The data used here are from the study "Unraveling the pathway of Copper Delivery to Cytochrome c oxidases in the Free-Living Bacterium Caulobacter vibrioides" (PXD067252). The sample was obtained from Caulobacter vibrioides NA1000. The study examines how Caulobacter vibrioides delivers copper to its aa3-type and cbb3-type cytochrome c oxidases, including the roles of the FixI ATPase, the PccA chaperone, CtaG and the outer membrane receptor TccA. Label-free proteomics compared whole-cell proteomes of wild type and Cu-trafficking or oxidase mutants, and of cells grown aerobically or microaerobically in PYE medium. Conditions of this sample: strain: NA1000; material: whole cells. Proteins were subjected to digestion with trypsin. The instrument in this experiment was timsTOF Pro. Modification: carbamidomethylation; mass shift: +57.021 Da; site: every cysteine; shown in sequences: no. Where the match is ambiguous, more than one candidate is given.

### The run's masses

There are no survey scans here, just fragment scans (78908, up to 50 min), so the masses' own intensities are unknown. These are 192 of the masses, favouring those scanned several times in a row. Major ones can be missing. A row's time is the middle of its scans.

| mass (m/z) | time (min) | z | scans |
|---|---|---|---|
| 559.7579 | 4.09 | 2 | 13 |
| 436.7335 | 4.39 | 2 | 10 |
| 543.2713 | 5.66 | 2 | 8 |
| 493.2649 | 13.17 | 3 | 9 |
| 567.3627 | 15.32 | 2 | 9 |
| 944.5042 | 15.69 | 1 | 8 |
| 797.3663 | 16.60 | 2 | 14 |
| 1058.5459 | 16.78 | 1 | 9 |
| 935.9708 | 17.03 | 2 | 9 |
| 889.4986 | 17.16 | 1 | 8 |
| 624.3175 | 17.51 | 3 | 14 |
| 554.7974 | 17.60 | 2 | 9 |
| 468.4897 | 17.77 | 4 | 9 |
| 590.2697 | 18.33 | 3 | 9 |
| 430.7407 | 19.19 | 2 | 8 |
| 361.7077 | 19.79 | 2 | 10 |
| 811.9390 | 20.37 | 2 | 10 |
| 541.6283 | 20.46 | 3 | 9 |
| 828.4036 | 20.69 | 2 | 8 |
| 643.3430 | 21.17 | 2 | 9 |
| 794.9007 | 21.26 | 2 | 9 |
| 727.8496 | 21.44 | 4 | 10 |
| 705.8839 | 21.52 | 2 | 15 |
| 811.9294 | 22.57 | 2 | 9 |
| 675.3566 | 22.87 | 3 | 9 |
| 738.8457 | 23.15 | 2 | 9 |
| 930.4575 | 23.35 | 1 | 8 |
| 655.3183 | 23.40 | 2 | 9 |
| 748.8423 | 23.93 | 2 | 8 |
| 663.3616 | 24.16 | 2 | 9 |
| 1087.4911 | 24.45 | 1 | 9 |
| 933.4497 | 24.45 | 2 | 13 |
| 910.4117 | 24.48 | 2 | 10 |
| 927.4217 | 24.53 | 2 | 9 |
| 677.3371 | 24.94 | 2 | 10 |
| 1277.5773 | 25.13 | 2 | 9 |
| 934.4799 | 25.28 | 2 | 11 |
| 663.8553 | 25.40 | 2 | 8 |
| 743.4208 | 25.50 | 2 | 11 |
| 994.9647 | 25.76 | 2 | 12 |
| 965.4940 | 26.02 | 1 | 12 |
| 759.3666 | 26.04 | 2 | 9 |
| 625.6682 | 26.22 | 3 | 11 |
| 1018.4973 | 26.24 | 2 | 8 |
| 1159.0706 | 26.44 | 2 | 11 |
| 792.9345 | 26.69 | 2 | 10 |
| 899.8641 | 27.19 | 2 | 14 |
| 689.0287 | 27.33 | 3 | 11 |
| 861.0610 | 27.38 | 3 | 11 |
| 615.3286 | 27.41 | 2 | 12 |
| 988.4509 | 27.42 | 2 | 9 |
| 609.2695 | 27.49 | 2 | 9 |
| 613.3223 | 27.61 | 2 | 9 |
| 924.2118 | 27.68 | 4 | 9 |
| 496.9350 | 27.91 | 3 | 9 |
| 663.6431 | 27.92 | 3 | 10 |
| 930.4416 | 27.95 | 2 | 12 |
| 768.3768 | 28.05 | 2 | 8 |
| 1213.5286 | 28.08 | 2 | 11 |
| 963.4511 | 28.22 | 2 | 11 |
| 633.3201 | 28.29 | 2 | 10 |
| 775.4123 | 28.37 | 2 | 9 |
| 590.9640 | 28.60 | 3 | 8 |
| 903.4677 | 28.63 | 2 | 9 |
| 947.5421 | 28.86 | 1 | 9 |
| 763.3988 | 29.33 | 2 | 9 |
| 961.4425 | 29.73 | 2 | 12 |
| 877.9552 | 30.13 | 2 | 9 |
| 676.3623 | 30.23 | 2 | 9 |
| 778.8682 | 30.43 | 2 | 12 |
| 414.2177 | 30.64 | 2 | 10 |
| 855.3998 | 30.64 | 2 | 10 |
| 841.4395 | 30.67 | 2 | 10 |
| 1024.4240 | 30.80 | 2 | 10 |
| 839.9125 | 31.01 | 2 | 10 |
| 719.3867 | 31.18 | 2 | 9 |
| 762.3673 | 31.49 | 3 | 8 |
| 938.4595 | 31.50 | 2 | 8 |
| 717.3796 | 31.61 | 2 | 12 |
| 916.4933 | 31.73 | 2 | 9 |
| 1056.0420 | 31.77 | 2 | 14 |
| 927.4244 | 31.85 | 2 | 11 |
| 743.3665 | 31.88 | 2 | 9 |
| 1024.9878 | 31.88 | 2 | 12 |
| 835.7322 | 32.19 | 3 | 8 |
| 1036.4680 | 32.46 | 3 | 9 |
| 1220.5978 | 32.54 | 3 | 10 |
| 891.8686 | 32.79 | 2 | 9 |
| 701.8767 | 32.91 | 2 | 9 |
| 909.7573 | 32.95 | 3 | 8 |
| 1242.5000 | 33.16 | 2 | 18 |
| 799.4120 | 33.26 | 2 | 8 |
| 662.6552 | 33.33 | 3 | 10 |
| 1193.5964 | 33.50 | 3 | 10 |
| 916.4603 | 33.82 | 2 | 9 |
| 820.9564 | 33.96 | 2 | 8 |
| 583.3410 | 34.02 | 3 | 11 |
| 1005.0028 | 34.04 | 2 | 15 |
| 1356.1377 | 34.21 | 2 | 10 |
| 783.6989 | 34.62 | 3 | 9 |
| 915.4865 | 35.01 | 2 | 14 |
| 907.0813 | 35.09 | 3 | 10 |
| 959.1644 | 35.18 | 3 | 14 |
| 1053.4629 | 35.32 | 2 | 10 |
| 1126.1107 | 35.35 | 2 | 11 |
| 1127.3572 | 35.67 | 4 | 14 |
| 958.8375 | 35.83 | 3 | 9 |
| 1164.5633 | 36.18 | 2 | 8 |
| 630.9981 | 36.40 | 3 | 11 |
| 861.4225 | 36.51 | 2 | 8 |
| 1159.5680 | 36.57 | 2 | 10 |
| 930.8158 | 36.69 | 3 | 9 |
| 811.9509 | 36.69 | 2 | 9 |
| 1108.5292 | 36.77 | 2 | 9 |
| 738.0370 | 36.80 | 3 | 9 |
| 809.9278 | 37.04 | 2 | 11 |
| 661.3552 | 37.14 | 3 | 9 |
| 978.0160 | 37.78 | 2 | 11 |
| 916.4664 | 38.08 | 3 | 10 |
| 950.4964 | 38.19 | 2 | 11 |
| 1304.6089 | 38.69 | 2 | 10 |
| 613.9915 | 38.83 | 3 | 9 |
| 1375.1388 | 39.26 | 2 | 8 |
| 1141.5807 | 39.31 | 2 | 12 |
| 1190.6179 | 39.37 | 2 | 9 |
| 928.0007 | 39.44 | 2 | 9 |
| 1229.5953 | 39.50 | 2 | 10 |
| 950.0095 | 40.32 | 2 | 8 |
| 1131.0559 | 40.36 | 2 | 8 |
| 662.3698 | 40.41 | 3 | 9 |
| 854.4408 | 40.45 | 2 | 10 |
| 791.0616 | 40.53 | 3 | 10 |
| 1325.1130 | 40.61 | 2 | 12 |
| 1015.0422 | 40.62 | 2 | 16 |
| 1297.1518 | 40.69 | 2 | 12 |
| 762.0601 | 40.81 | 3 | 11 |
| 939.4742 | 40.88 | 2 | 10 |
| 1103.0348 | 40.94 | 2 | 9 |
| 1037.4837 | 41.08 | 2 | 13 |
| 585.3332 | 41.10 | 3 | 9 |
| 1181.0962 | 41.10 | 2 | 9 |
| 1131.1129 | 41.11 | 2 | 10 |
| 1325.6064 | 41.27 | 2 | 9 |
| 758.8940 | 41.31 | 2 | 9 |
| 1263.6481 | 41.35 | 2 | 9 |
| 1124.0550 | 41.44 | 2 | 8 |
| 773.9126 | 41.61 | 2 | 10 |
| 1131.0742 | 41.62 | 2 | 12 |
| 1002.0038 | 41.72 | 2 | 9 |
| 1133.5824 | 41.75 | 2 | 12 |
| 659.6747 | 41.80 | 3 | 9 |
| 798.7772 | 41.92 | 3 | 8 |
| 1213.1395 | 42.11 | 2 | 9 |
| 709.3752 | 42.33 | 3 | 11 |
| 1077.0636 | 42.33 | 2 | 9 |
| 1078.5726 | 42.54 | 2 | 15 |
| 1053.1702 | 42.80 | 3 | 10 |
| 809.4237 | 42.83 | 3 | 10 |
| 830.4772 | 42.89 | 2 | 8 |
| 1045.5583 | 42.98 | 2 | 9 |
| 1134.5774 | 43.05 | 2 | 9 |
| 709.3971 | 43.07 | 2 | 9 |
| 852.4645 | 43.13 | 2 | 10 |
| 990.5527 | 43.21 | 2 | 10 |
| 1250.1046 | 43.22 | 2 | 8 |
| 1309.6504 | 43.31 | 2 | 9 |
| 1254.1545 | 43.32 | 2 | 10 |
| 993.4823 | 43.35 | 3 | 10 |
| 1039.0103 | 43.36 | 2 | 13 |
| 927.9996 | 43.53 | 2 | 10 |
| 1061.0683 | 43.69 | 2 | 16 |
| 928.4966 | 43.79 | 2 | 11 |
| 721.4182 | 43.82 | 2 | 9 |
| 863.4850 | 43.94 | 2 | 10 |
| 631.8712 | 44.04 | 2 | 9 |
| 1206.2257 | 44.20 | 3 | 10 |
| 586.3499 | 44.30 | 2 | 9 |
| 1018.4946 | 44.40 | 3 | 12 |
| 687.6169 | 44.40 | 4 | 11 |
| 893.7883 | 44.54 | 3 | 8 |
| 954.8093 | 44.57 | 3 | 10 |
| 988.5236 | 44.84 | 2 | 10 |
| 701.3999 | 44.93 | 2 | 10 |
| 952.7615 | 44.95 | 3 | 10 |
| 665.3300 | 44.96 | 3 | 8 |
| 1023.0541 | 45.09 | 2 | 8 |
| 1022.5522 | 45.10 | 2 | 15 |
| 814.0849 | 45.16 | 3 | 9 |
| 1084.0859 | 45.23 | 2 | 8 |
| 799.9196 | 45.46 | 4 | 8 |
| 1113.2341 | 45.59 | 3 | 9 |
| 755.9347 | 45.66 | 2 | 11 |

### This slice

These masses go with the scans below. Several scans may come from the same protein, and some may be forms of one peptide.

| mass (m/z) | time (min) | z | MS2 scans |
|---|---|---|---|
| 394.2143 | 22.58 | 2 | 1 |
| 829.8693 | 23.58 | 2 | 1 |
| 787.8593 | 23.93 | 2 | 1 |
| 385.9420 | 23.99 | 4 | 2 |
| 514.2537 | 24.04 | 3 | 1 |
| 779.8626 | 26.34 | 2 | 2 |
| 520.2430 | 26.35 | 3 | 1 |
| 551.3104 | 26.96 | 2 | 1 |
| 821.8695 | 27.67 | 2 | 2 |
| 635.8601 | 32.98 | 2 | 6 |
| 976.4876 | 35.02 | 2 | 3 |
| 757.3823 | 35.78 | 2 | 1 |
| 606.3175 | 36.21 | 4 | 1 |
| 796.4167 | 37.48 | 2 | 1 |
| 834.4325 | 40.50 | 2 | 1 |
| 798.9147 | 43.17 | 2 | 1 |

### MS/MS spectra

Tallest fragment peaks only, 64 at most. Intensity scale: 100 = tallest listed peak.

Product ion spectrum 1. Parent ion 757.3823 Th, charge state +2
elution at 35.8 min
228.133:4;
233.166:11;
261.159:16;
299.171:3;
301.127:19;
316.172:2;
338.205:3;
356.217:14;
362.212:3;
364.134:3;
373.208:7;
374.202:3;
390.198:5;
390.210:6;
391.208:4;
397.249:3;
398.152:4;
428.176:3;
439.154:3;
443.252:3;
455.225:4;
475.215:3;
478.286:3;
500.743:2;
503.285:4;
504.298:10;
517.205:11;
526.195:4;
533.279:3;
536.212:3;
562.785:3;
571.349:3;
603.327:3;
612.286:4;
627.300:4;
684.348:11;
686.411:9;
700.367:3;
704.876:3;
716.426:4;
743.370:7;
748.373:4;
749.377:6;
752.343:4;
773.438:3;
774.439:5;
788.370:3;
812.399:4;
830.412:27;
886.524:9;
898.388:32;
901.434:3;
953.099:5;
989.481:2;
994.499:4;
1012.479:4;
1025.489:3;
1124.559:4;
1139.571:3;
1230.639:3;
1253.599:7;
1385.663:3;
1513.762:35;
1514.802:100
Rank 1: FLELLSEHGDPEK
Conf.: 90%
Protein: HAD superfamily hydrolase (CCNA_02908, A0A0H3CAA1)
What each peak is: 898.388: y8+, 261.159: b2+, 356.217: internal-LEL, 233.166: a2+, 373.208: y3+, 1253.599: y11+, 390.198: b3+, 1124.559: y10+, 503.285: b4+, 627.300: y11++, 748.373: prec-H2O++, 562.785: y10++, 362.212: a3+, 338.205: internal-LEL-H2O, 439.154: internal-EHGD, 443.252: internal-ELLS

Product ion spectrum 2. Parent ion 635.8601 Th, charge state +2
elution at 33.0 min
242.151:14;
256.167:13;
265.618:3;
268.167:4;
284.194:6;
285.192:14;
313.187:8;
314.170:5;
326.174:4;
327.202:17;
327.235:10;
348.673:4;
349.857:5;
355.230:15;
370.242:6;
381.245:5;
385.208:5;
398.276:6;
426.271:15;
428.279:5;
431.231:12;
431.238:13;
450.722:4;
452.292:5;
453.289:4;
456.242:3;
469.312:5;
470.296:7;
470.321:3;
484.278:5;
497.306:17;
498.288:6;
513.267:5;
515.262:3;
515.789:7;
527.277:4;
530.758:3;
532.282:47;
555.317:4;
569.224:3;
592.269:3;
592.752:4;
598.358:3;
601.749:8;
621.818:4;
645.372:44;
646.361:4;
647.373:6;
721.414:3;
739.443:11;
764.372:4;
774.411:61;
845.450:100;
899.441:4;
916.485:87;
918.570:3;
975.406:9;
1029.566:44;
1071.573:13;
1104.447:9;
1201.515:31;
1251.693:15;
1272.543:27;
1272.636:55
Rank 1: AAVLAAEITGQAR
Conf.: 99%
Protein: N-acyl-D-glucosamine 2-epimerase (CCNA_03732, A0A0H3CCZ1)
What each peak is: 845.450: y8+, 916.485: y9+, 774.411: y7+, 532.282: y5+, 1029.566: y10+, 645.372: y6+, 497.306: b6+, 355.230: b4+, 426.271: b5+, 242.151: b3+, 256.167: internal-LAA, 431.238: y4+, 739.443: b8+, 398.276: a5+, 469.312: a6+, 385.208: internal-LAAE, 314.170: internal-AEI, 899.441: y9-NH3+, 721.414: b8-H2O+, 515.262: y5-NH3+

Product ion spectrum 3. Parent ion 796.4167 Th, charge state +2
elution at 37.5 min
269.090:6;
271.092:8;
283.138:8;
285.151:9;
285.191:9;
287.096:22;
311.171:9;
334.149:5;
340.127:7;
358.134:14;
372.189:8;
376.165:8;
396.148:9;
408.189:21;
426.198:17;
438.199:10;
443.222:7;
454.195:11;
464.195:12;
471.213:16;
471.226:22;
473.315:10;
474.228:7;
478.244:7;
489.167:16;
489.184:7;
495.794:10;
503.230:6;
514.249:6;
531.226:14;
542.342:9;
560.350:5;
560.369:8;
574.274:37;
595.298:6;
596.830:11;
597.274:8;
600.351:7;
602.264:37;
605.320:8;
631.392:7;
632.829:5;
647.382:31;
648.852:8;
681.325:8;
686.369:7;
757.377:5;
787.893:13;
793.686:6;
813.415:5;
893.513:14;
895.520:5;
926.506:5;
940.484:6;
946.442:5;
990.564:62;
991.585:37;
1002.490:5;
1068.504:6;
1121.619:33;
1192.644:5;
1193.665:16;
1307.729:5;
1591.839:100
Rank 1: DGNIAMPFVSSGLKR
Conf.: 99%
Protein: Isoaspartyl peptidase (CCNA_00096, A0A0H3C578)
What each peak is: 990.564: y9+, 602.264: b6+, 1121.619: y10+, 647.382: y6+, 287.096: b3+, 471.226: b5+, 893.513: y8+, 787.893: prec-NH3++, 596.830: y11++, 454.195: b5-NH3+, 495.794: y9++, 473.315: y4+, 542.342: y5-H2O+, 376.165: internal-MPF, 443.222: a5+, 269.090: b3-H2O+, 560.350: y5+, 1192.644: y11+

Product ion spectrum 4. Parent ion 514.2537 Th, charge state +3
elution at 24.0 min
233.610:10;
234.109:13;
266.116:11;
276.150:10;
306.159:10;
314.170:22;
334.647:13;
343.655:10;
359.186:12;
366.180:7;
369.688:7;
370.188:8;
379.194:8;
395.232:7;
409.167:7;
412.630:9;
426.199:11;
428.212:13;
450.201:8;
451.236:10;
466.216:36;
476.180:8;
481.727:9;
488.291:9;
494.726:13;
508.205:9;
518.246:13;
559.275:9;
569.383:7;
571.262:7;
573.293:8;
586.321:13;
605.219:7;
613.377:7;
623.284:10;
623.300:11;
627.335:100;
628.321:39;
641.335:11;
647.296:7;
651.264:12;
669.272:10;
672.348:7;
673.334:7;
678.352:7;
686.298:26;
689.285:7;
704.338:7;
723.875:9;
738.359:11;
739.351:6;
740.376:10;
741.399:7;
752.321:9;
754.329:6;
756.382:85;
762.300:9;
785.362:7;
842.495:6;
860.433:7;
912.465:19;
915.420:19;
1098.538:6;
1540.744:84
Rank 1: RGHDYGVEIAHMR
Conf.: 99%
Protein: Isoaspartyl peptidase (CCNA_00096, A0A0H3C578)
What each peak is: 627.335: y5+, 756.382: y6+, 1540.744: prec+, 466.216: b4+, 686.298: b6+, 314.170: y5++, 912.465: y8+, 334.647: b6-H2O++, 738.359: y6-H2O+, 426.199: y3-NH3+, 233.610: b4++, 306.159: y2+, 343.655: b6++, 669.272: b6-NH3+, 370.188: y6-NH3++, 369.688: y6-H2O++, 785.362: b7+, 739.351: y6-NH3+, 1098.538: b10+

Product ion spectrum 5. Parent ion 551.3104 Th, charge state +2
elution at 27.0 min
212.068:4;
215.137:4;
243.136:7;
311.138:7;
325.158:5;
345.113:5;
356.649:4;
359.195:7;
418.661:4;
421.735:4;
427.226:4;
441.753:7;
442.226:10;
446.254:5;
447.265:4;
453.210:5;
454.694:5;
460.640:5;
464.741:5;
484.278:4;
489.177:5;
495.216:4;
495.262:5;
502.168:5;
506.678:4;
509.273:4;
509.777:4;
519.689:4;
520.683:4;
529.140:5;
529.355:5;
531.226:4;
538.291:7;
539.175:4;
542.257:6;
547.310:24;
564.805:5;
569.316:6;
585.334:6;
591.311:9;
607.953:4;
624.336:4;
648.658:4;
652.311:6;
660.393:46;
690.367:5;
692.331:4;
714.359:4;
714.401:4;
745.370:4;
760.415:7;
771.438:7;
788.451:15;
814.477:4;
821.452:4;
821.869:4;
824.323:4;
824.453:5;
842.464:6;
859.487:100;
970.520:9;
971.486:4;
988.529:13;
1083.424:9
Rank 1: IEAQLTAVEK
Conf.: 99%
Protein: HAD superfamily hydrolase (CCNA_02908, A0A0H3CAA1)
What each peak is: 859.487: y8+, 660.393: y6+, 547.310: y5+, 788.451: y7+, 988.529: y9+, 442.226: b4+, 970.520: y9-H2O+, 243.136: b2+, 538.291: b5-NH3+, 842.464: y8-NH3+, 446.254: y4+, 421.735: y8-NH3++, 215.137: a2+

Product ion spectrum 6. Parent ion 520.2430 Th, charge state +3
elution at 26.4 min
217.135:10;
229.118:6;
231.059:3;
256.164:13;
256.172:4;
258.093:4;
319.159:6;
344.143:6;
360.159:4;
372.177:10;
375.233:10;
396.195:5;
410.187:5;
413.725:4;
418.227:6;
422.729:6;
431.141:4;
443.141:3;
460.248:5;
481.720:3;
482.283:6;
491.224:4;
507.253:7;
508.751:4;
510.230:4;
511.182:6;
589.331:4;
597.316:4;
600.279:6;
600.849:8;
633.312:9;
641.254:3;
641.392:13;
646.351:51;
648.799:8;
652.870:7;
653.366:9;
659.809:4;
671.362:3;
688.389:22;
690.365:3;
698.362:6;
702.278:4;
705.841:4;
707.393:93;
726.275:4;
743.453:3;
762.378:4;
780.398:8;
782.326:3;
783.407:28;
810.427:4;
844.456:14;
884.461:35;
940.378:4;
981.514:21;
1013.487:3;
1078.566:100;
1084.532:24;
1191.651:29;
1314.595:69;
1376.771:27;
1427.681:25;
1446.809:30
Rank 1: MIDDAETHGVDLSR
Conf.: 99%
Protein: N-acyl-D-glucosamine 2-epimerase (CCNA_03732, A0A0H3CCZ1)
What each peak is: 1314.595: y12+, 646.351: y6+, 884.461: y8+, 783.407: y7+, 1427.681: y13+, 1084.532: y10+, 217.135: a2+, 375.233: y3+, 648.799: y12-H2O++, 507.253: y9++, 344.143: internal-IDD, 600.279: y11++, 705.841: y13-NH3++, 431.141: internal-DDAE, 360.159: b3+, 589.331: y5+, 1013.487: y9+
Apparently also in the isolation window: IAALLPHHPQIGHR (3+), giving 256.164: b3+, 482.283: y4+, 707.393: y6+, 844.456: y7+, 981.514: y8+, 1078.566: y9+, 1191.651: y10+, 1446.809: y13+

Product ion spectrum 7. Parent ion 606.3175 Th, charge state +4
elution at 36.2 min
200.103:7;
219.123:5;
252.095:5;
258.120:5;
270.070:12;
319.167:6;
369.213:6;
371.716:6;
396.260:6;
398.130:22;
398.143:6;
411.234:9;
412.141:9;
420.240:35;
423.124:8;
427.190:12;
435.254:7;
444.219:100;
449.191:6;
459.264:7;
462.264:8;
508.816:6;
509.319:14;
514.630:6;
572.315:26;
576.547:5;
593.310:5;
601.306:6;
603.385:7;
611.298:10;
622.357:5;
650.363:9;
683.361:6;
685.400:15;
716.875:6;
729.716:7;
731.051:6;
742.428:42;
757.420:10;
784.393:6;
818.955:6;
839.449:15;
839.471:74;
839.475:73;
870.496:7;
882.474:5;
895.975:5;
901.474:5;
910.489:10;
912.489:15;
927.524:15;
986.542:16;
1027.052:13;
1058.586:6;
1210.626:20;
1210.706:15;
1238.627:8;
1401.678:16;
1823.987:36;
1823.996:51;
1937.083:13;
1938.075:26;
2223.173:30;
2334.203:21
Rank 1: AQGNDLSTPRPDLAFPGLKPGDR
Conf.: 90%
Protein: DUF2237 domain-containing protein (CCNA_03775, A0A0H3CD39)
What each peak is: 444.219: y4+, 839.475: y8+, 742.428: y7+, 1823.987: y17+, 420.240: y8++, 2223.173: y21+, 572.315: y5+, 1938.075: y18+ iso1, 2334.203: y22-NH3+, 986.542: y9+, 685.400: y6+, 912.489: y17++, 1937.083: y18+, 427.190: y4-NH3+, 650.363: internal-PRPDLA, 411.234: y8-H2O++, 200.103: b2+, 396.260: internal-PGLK, 784.393: y22+++, 371.716: y7++, 683.361: y13-NH3++

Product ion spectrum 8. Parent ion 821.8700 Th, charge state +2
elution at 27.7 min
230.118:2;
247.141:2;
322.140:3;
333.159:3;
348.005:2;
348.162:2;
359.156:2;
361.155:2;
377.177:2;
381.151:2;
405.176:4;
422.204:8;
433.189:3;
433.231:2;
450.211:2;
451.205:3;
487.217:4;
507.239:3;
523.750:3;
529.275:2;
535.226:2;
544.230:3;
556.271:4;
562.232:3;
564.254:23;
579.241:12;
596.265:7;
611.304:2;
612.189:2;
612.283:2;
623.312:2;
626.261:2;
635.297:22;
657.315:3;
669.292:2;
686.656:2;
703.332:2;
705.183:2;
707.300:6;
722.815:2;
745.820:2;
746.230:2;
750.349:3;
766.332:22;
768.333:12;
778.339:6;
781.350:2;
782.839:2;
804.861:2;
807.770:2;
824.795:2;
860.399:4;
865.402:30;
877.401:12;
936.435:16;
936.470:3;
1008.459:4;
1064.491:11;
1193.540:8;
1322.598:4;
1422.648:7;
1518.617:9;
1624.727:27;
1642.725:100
Rank 1: YGTGAEQAVMAGNSMR
Conf.: 99%
Protein: HAD superfamily hydrolase (CCNA_02908, A0A0H3CAA1)
What each peak is: 1642.725: prec+, 865.402: y8+, 564.254: y5+, 635.297: y6+, 766.332: y7+, 936.435: y9+, 579.241: b6+, 877.401: b9+, 1064.491: y10+, 1193.540: y11+, 1422.648: y14+, 707.300: b7+, 778.339: b8+, 1008.459: b10+, 507.239: y4+, 523.750: y10-H2O++, 322.140: b3+, 361.155: b4-H2O+, 359.156: internal-TGAE

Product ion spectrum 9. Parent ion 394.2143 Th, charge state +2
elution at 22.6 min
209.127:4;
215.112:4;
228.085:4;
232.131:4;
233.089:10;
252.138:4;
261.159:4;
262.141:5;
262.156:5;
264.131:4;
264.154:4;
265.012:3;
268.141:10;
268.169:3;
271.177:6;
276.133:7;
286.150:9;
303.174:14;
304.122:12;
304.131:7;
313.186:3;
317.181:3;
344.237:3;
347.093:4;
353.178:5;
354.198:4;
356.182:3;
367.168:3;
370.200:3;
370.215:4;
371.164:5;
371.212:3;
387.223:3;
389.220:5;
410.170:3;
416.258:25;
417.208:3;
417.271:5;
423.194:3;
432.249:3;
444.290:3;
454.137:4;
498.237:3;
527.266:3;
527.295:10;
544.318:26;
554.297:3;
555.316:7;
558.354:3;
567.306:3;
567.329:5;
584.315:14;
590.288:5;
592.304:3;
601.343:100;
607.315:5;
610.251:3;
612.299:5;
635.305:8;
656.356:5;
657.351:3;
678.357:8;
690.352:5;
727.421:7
Rank 1: WGQLAGR
Conf.: 98%
Protein: N-acyl-D-glucosamine 2-epimerase (CCNA_03732, A0A0H3CCZ1)
What each peak is: 601.343: y6+, 544.318: y5+, 416.258: y4+, 584.315: y6-NH3+, 303.174: y3+, 527.295: y5-NH3+, 286.150: y3-NH3+, 215.112: y2-NH3+, 264.154: y5-NH3++, 313.186: internal-QLA

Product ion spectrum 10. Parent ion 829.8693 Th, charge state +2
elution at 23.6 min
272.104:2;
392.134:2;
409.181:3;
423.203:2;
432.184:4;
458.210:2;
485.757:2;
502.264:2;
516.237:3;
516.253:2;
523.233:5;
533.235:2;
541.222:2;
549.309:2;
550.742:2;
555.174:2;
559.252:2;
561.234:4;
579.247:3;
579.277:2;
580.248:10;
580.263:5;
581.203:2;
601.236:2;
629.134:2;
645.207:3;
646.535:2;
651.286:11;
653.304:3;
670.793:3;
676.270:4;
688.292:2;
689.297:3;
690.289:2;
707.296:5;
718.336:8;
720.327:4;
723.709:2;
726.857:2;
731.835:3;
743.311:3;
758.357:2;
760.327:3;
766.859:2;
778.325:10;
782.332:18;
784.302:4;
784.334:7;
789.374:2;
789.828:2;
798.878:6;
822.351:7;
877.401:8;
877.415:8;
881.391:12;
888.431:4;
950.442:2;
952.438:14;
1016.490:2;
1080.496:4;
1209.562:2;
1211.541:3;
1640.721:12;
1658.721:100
Against scan 8, the neutral mass is about 16.00 Da heavier. The peaks in common include that scan's b6+, b7+, b8+ and b9+. Moved by the same mass: that scan's y4+ to 523.233, y5+ to 580.248, y6+ to 651.286, y7+ to 782.332, y8+ to 881.391.
Rank 1: YGTGAEQAVMAGNSM[Oxidation]R
Conf.: 99%
Protein: HAD superfamily hydrolase (CCNA_02908, A0A0H3CAA1)
What each peak is: 1658.721: prec+, 782.332: y7+, 952.438: y9+, 881.391: y8+, 651.286: y6+, 580.248: y5+, 778.325: b8+, 877.401: b9+, 707.296: b7+, 523.233: y4+, 888.431: y9-CH4SO+, 1080.496: y10+, 561.234: b6-H2O+, 432.184: b5-H2O+, 579.247: b6+, 409.181: y3+, 689.297: b7-H2O+, 760.327: b8-H2O+, 1016.490: y10-CH4SO+, 516.253: y5-CH4SO+

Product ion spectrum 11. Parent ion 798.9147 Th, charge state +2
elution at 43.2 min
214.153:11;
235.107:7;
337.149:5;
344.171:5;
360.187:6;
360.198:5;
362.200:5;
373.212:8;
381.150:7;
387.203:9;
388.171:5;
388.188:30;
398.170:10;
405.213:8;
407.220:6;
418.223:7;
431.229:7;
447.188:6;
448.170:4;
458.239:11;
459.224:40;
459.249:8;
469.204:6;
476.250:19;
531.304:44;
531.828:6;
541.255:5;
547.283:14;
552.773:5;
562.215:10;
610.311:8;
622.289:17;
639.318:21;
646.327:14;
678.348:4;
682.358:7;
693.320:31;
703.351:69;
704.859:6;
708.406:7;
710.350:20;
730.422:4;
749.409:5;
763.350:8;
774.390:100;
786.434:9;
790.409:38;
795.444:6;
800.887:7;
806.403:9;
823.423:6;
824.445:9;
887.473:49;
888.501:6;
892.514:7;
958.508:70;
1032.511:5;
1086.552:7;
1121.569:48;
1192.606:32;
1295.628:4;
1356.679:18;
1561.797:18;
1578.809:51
Rank 1: QIYAYAIAGDLGWR
Conf.: 99%
Protein: N-acyl-D-glucosamine 2-epimerase (CCNA_03732, A0A0H3CCZ1)
What each peak is: 774.390: y7+, 958.508: y9+, 703.351: y6+, 887.473: y8+, 1121.569: y10+, 531.304: y4+, 459.224: b4-NH3+, 1192.606: y11+, 693.320: b6-NH3+, 388.188: b3-NH3+, 639.318: b5+, 710.350: b6+, 476.250: b4+, 622.289: b5-NH3+, 646.327: y5+, 458.239: b4-H2O+, 214.153: a2+, 398.170: internal-YAY, 806.403: b7-NH3+, 387.203: b3-H2O+, 405.213: b3+, 418.223: y3+, 682.358: a6+, 235.107: internal-YA, 795.444: a7+, 469.204: internal-YAYA, 823.423: b7+, 552.773: y10-NH3++, 344.171: y2-NH3+, 678.348: y12++

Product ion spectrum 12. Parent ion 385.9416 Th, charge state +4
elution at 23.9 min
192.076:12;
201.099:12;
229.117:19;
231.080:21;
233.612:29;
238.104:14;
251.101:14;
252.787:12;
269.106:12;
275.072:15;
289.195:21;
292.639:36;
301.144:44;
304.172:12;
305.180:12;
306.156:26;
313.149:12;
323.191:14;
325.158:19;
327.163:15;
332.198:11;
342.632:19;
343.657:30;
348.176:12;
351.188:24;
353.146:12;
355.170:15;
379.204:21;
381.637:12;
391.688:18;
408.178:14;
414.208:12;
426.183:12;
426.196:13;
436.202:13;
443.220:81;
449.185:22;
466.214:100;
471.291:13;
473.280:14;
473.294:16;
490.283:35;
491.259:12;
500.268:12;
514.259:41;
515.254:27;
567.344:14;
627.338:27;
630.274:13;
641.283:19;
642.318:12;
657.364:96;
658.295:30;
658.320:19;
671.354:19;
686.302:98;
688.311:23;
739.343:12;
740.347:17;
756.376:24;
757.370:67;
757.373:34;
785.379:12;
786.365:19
Same neutral mass as scan 4, in a different charge state and at about the same time. The peaks in common include scan 4's b4+, b4++, b6+, b6++, b7+, y2+, y5+ and y6+.
Rank 1: RGHDYGVEIAHMR
Conf.: 99%
Protein: Isoaspartyl peptidase (CCNA_00096, A0A0H3C578)
What each peak is: 466.214: b4+, 686.302: b6+, 443.220: y3+, 514.259: y4+, 757.373: a7+, 343.657: b6++, 233.612: b4++, 627.338: y5+, 306.156: y2+, 756.376: y6+, 351.188: b3+, 449.185: b4-NH3+, 323.191: a3+, 426.196: y3-NH3+, 739.343: y6-NH3+, 785.379: b7+

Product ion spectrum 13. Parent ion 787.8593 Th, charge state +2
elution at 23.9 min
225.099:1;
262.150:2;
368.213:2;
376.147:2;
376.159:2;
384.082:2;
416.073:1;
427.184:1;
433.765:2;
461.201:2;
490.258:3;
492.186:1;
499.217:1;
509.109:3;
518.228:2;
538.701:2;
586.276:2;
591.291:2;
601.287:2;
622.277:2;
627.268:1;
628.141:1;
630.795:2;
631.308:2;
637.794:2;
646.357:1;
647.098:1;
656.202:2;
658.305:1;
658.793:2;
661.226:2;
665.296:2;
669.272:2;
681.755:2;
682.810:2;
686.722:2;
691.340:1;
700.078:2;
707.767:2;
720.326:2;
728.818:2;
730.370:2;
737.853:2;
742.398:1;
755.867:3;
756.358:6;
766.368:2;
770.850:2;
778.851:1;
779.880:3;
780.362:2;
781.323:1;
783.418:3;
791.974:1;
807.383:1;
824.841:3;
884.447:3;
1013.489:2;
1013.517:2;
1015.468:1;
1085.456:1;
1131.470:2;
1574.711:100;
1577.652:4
Against scan 6, this peptide measures about 16.00 Da heavier. The peaks in common include scan 6's y6+, y7+, y8+ and y9+. Shifted by that mass: that scan's b3+ to 376.159.
Rank 1: M[Oxidation]IDDAETHGVDLSR
Conf.: 90%
Protein: N-acyl-D-glucosamine 2-epimerase (CCNA_03732, A0A0H3CCZ1)
What each peak is: 1574.711: prec+, 783.418: y7+, 884.447: y8+, 490.258: y4+, 1013.489: y9+, 376.159: b3+, 262.150: y2+, 591.291: y11-H2O++, 778.851: prec-H2O++, 646.357: y6+, 1085.456: b10+, 427.184: b4-CH4SO+

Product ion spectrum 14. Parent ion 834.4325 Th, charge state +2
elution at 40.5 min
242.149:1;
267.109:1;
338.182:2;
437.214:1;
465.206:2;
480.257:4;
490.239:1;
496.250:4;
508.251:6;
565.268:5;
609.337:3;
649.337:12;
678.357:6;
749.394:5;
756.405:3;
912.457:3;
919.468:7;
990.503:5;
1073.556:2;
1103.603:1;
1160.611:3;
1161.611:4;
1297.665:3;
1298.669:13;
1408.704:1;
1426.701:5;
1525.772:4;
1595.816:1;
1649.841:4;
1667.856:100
Rank 1: AAVEHGLAYFLSAYR
Conf.: 99%
Protein: N-acyl-D-glucosamine 2-epimerase (CCNA_03732, A0A0H3CCZ1)
What each peak is: 1667.856: prec+, 649.337: y11++, 919.468: y7+, 508.251: b5+, 678.357: b7+, 1426.701: y12+, 990.503: y8+, 565.268: b6+, 749.394: b8+, 1525.772: y13+, 1161.611: y10+ iso1, 480.257: a5+, 496.250: y4+, 1160.611: y10+, 912.457: b9+, 609.337: y5+, 756.405: y6+, 1297.665: y11+, 338.182: y2+, 1408.704: y12-H2O+, 490.239: b5-H2O+, 437.214: internal-AVEH, 242.149: b3+

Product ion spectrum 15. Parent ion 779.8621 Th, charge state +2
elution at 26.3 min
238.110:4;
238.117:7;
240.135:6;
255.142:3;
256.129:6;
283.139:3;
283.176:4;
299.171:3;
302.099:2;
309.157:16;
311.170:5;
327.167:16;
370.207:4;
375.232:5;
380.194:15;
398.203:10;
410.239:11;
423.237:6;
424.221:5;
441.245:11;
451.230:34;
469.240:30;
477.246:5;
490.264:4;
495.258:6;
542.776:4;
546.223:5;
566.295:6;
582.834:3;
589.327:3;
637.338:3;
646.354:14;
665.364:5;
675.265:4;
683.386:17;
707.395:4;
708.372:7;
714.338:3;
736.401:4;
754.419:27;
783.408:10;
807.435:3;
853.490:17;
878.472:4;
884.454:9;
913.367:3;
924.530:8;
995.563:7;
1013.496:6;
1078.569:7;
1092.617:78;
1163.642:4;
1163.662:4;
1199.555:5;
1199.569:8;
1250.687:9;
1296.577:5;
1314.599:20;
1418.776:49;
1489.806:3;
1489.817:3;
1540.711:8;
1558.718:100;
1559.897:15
Same neutral mass as scan 6, at another charge and at about the same time. Shared peaks include that scan's y3+, y5+, y6+, y7+, y8+, y9+ and y12+.
Rank 1: MIDDAETHGVDLSR
Conf.: 90%
Protein: N-acyl-D-glucosamine 2-epimerase (CCNA_03732, A0A0H3CCZ1)
What each peak is: 1558.718: prec+, 1314.599: y12+, 646.354: y6+, 783.408: y7+, 884.454: y8+, 1199.569: y11+, 1013.496: y9+, 546.223: b5+, 375.232: y3+, 1296.577: y12-H2O+, 675.265: b6+, 490.264: y4+, 542.776: y10++, 589.327: y5+, 714.338: y13++, 913.367: b8+

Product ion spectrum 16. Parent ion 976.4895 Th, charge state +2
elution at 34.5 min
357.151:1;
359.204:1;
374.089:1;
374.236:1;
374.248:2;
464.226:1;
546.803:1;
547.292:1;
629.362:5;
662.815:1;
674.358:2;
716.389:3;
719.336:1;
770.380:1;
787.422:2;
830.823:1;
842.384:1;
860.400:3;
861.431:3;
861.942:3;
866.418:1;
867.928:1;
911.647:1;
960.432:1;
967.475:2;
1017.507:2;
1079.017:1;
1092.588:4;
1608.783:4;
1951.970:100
Rank 1: VMIGGEWSPAHASPASIGGK
Conf.: 90%
Protein: Glyoxalase family protein (CCNA_01338, A0A0H3C7N5)
What each peak is: 1951.970: prec+, 629.362: y7+, 1608.783: y17+, 1092.588: y12+, 860.400: b8+, 716.389: y8+, 861.431: y18++, 967.475: prec-H2O++, 787.422: y9+, 374.236: y4+, 546.803: y12++, 842.384: b8-H2O+

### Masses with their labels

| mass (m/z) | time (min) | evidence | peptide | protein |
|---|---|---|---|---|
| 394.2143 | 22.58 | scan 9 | WGQLAGR | N-acyl-D-glucosamine 2-epimerase (A0A0H3CCZ1) |
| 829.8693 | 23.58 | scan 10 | YGTGAEQAVMAGNSM[Oxidation]R | HAD superfamily hydrolase (A0A0H3CAA1) |
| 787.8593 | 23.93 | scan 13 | M[Oxidation]IDDAETHGVDLSR | N-acyl-D-glucosamine 2-epimerase (A0A0H3CCZ1) |
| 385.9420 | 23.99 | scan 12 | RGHDYGVEIAHMR | Isoaspartyl peptidase (A0A0H3C578) |
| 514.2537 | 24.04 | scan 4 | RGHDYGVEIAHMR | Isoaspartyl peptidase (A0A0H3C578) |
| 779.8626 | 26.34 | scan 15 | MIDDAETHGVDLSR | N-acyl-D-glucosamine 2-epimerase (A0A0H3CCZ1) |
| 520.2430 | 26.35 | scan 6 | MIDDAETHGVDLSR | N-acyl-D-glucosamine 2-epimerase (A0A0H3CCZ1) |
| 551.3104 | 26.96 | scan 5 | IEAQLTAVEK | HAD superfamily hydrolase (A0A0H3CAA1) |
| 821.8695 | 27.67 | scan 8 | YGTGAEQAVMAGNSMR | HAD superfamily hydrolase (A0A0H3CAA1) |
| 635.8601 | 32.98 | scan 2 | AAVLAAEITGQAR | N-acyl-D-glucosamine 2-epimerase (A0A0H3CCZ1) |
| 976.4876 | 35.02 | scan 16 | VMIGGEWSPAHASPASIGGK | Glyoxalase family protein (A0A0H3C7N5) |
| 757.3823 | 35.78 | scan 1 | FLELLSEHGDPEK | HAD superfamily hydrolase (A0A0H3CAA1) |
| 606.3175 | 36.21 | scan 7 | AQGNDLSTPRPDLAFPGLKPGDR | DUF2237 domain-containing protein (A0A0H3CD39) |
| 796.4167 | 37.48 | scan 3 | DGNIAMPFVSSGLKR | Isoaspartyl peptidase (A0A0H3C578) |
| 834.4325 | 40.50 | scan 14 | AAVEHGLAYFLSAYR | N-acyl-D-glucosamine 2-epimerase (A0A0H3CCZ1) |
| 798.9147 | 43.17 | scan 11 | QIYAYAIAGDLGWR | N-acyl-D-glucosamine 2-epimerase (A0A0H3CCZ1) |

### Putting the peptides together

- Scans 1, 5, 8 and 10: 3 peptides of HAD superfamily hydrolase (CCNA_02908, A0A0H3CAA1). These scans cover residues 29-51 and 164-179 of its 237 residues.
- Scans 2, 6, 9, 11, 13, 14 and 15: 5 peptides of N-acyl-D-glucosamine 2-epimerase (CCNA_03732, A0A0H3CCZ1). These scans cover residues 62-75, 80-94, 254-260, 270-283 and 312-324 of its 386 residues.
- Scans 3, 4 and 12: 2 peptides of Isoaspartyl peptidase (CCNA_00096, A0A0H3C578). These scans cover residues 18-30 and 264-278 of its 292 residues.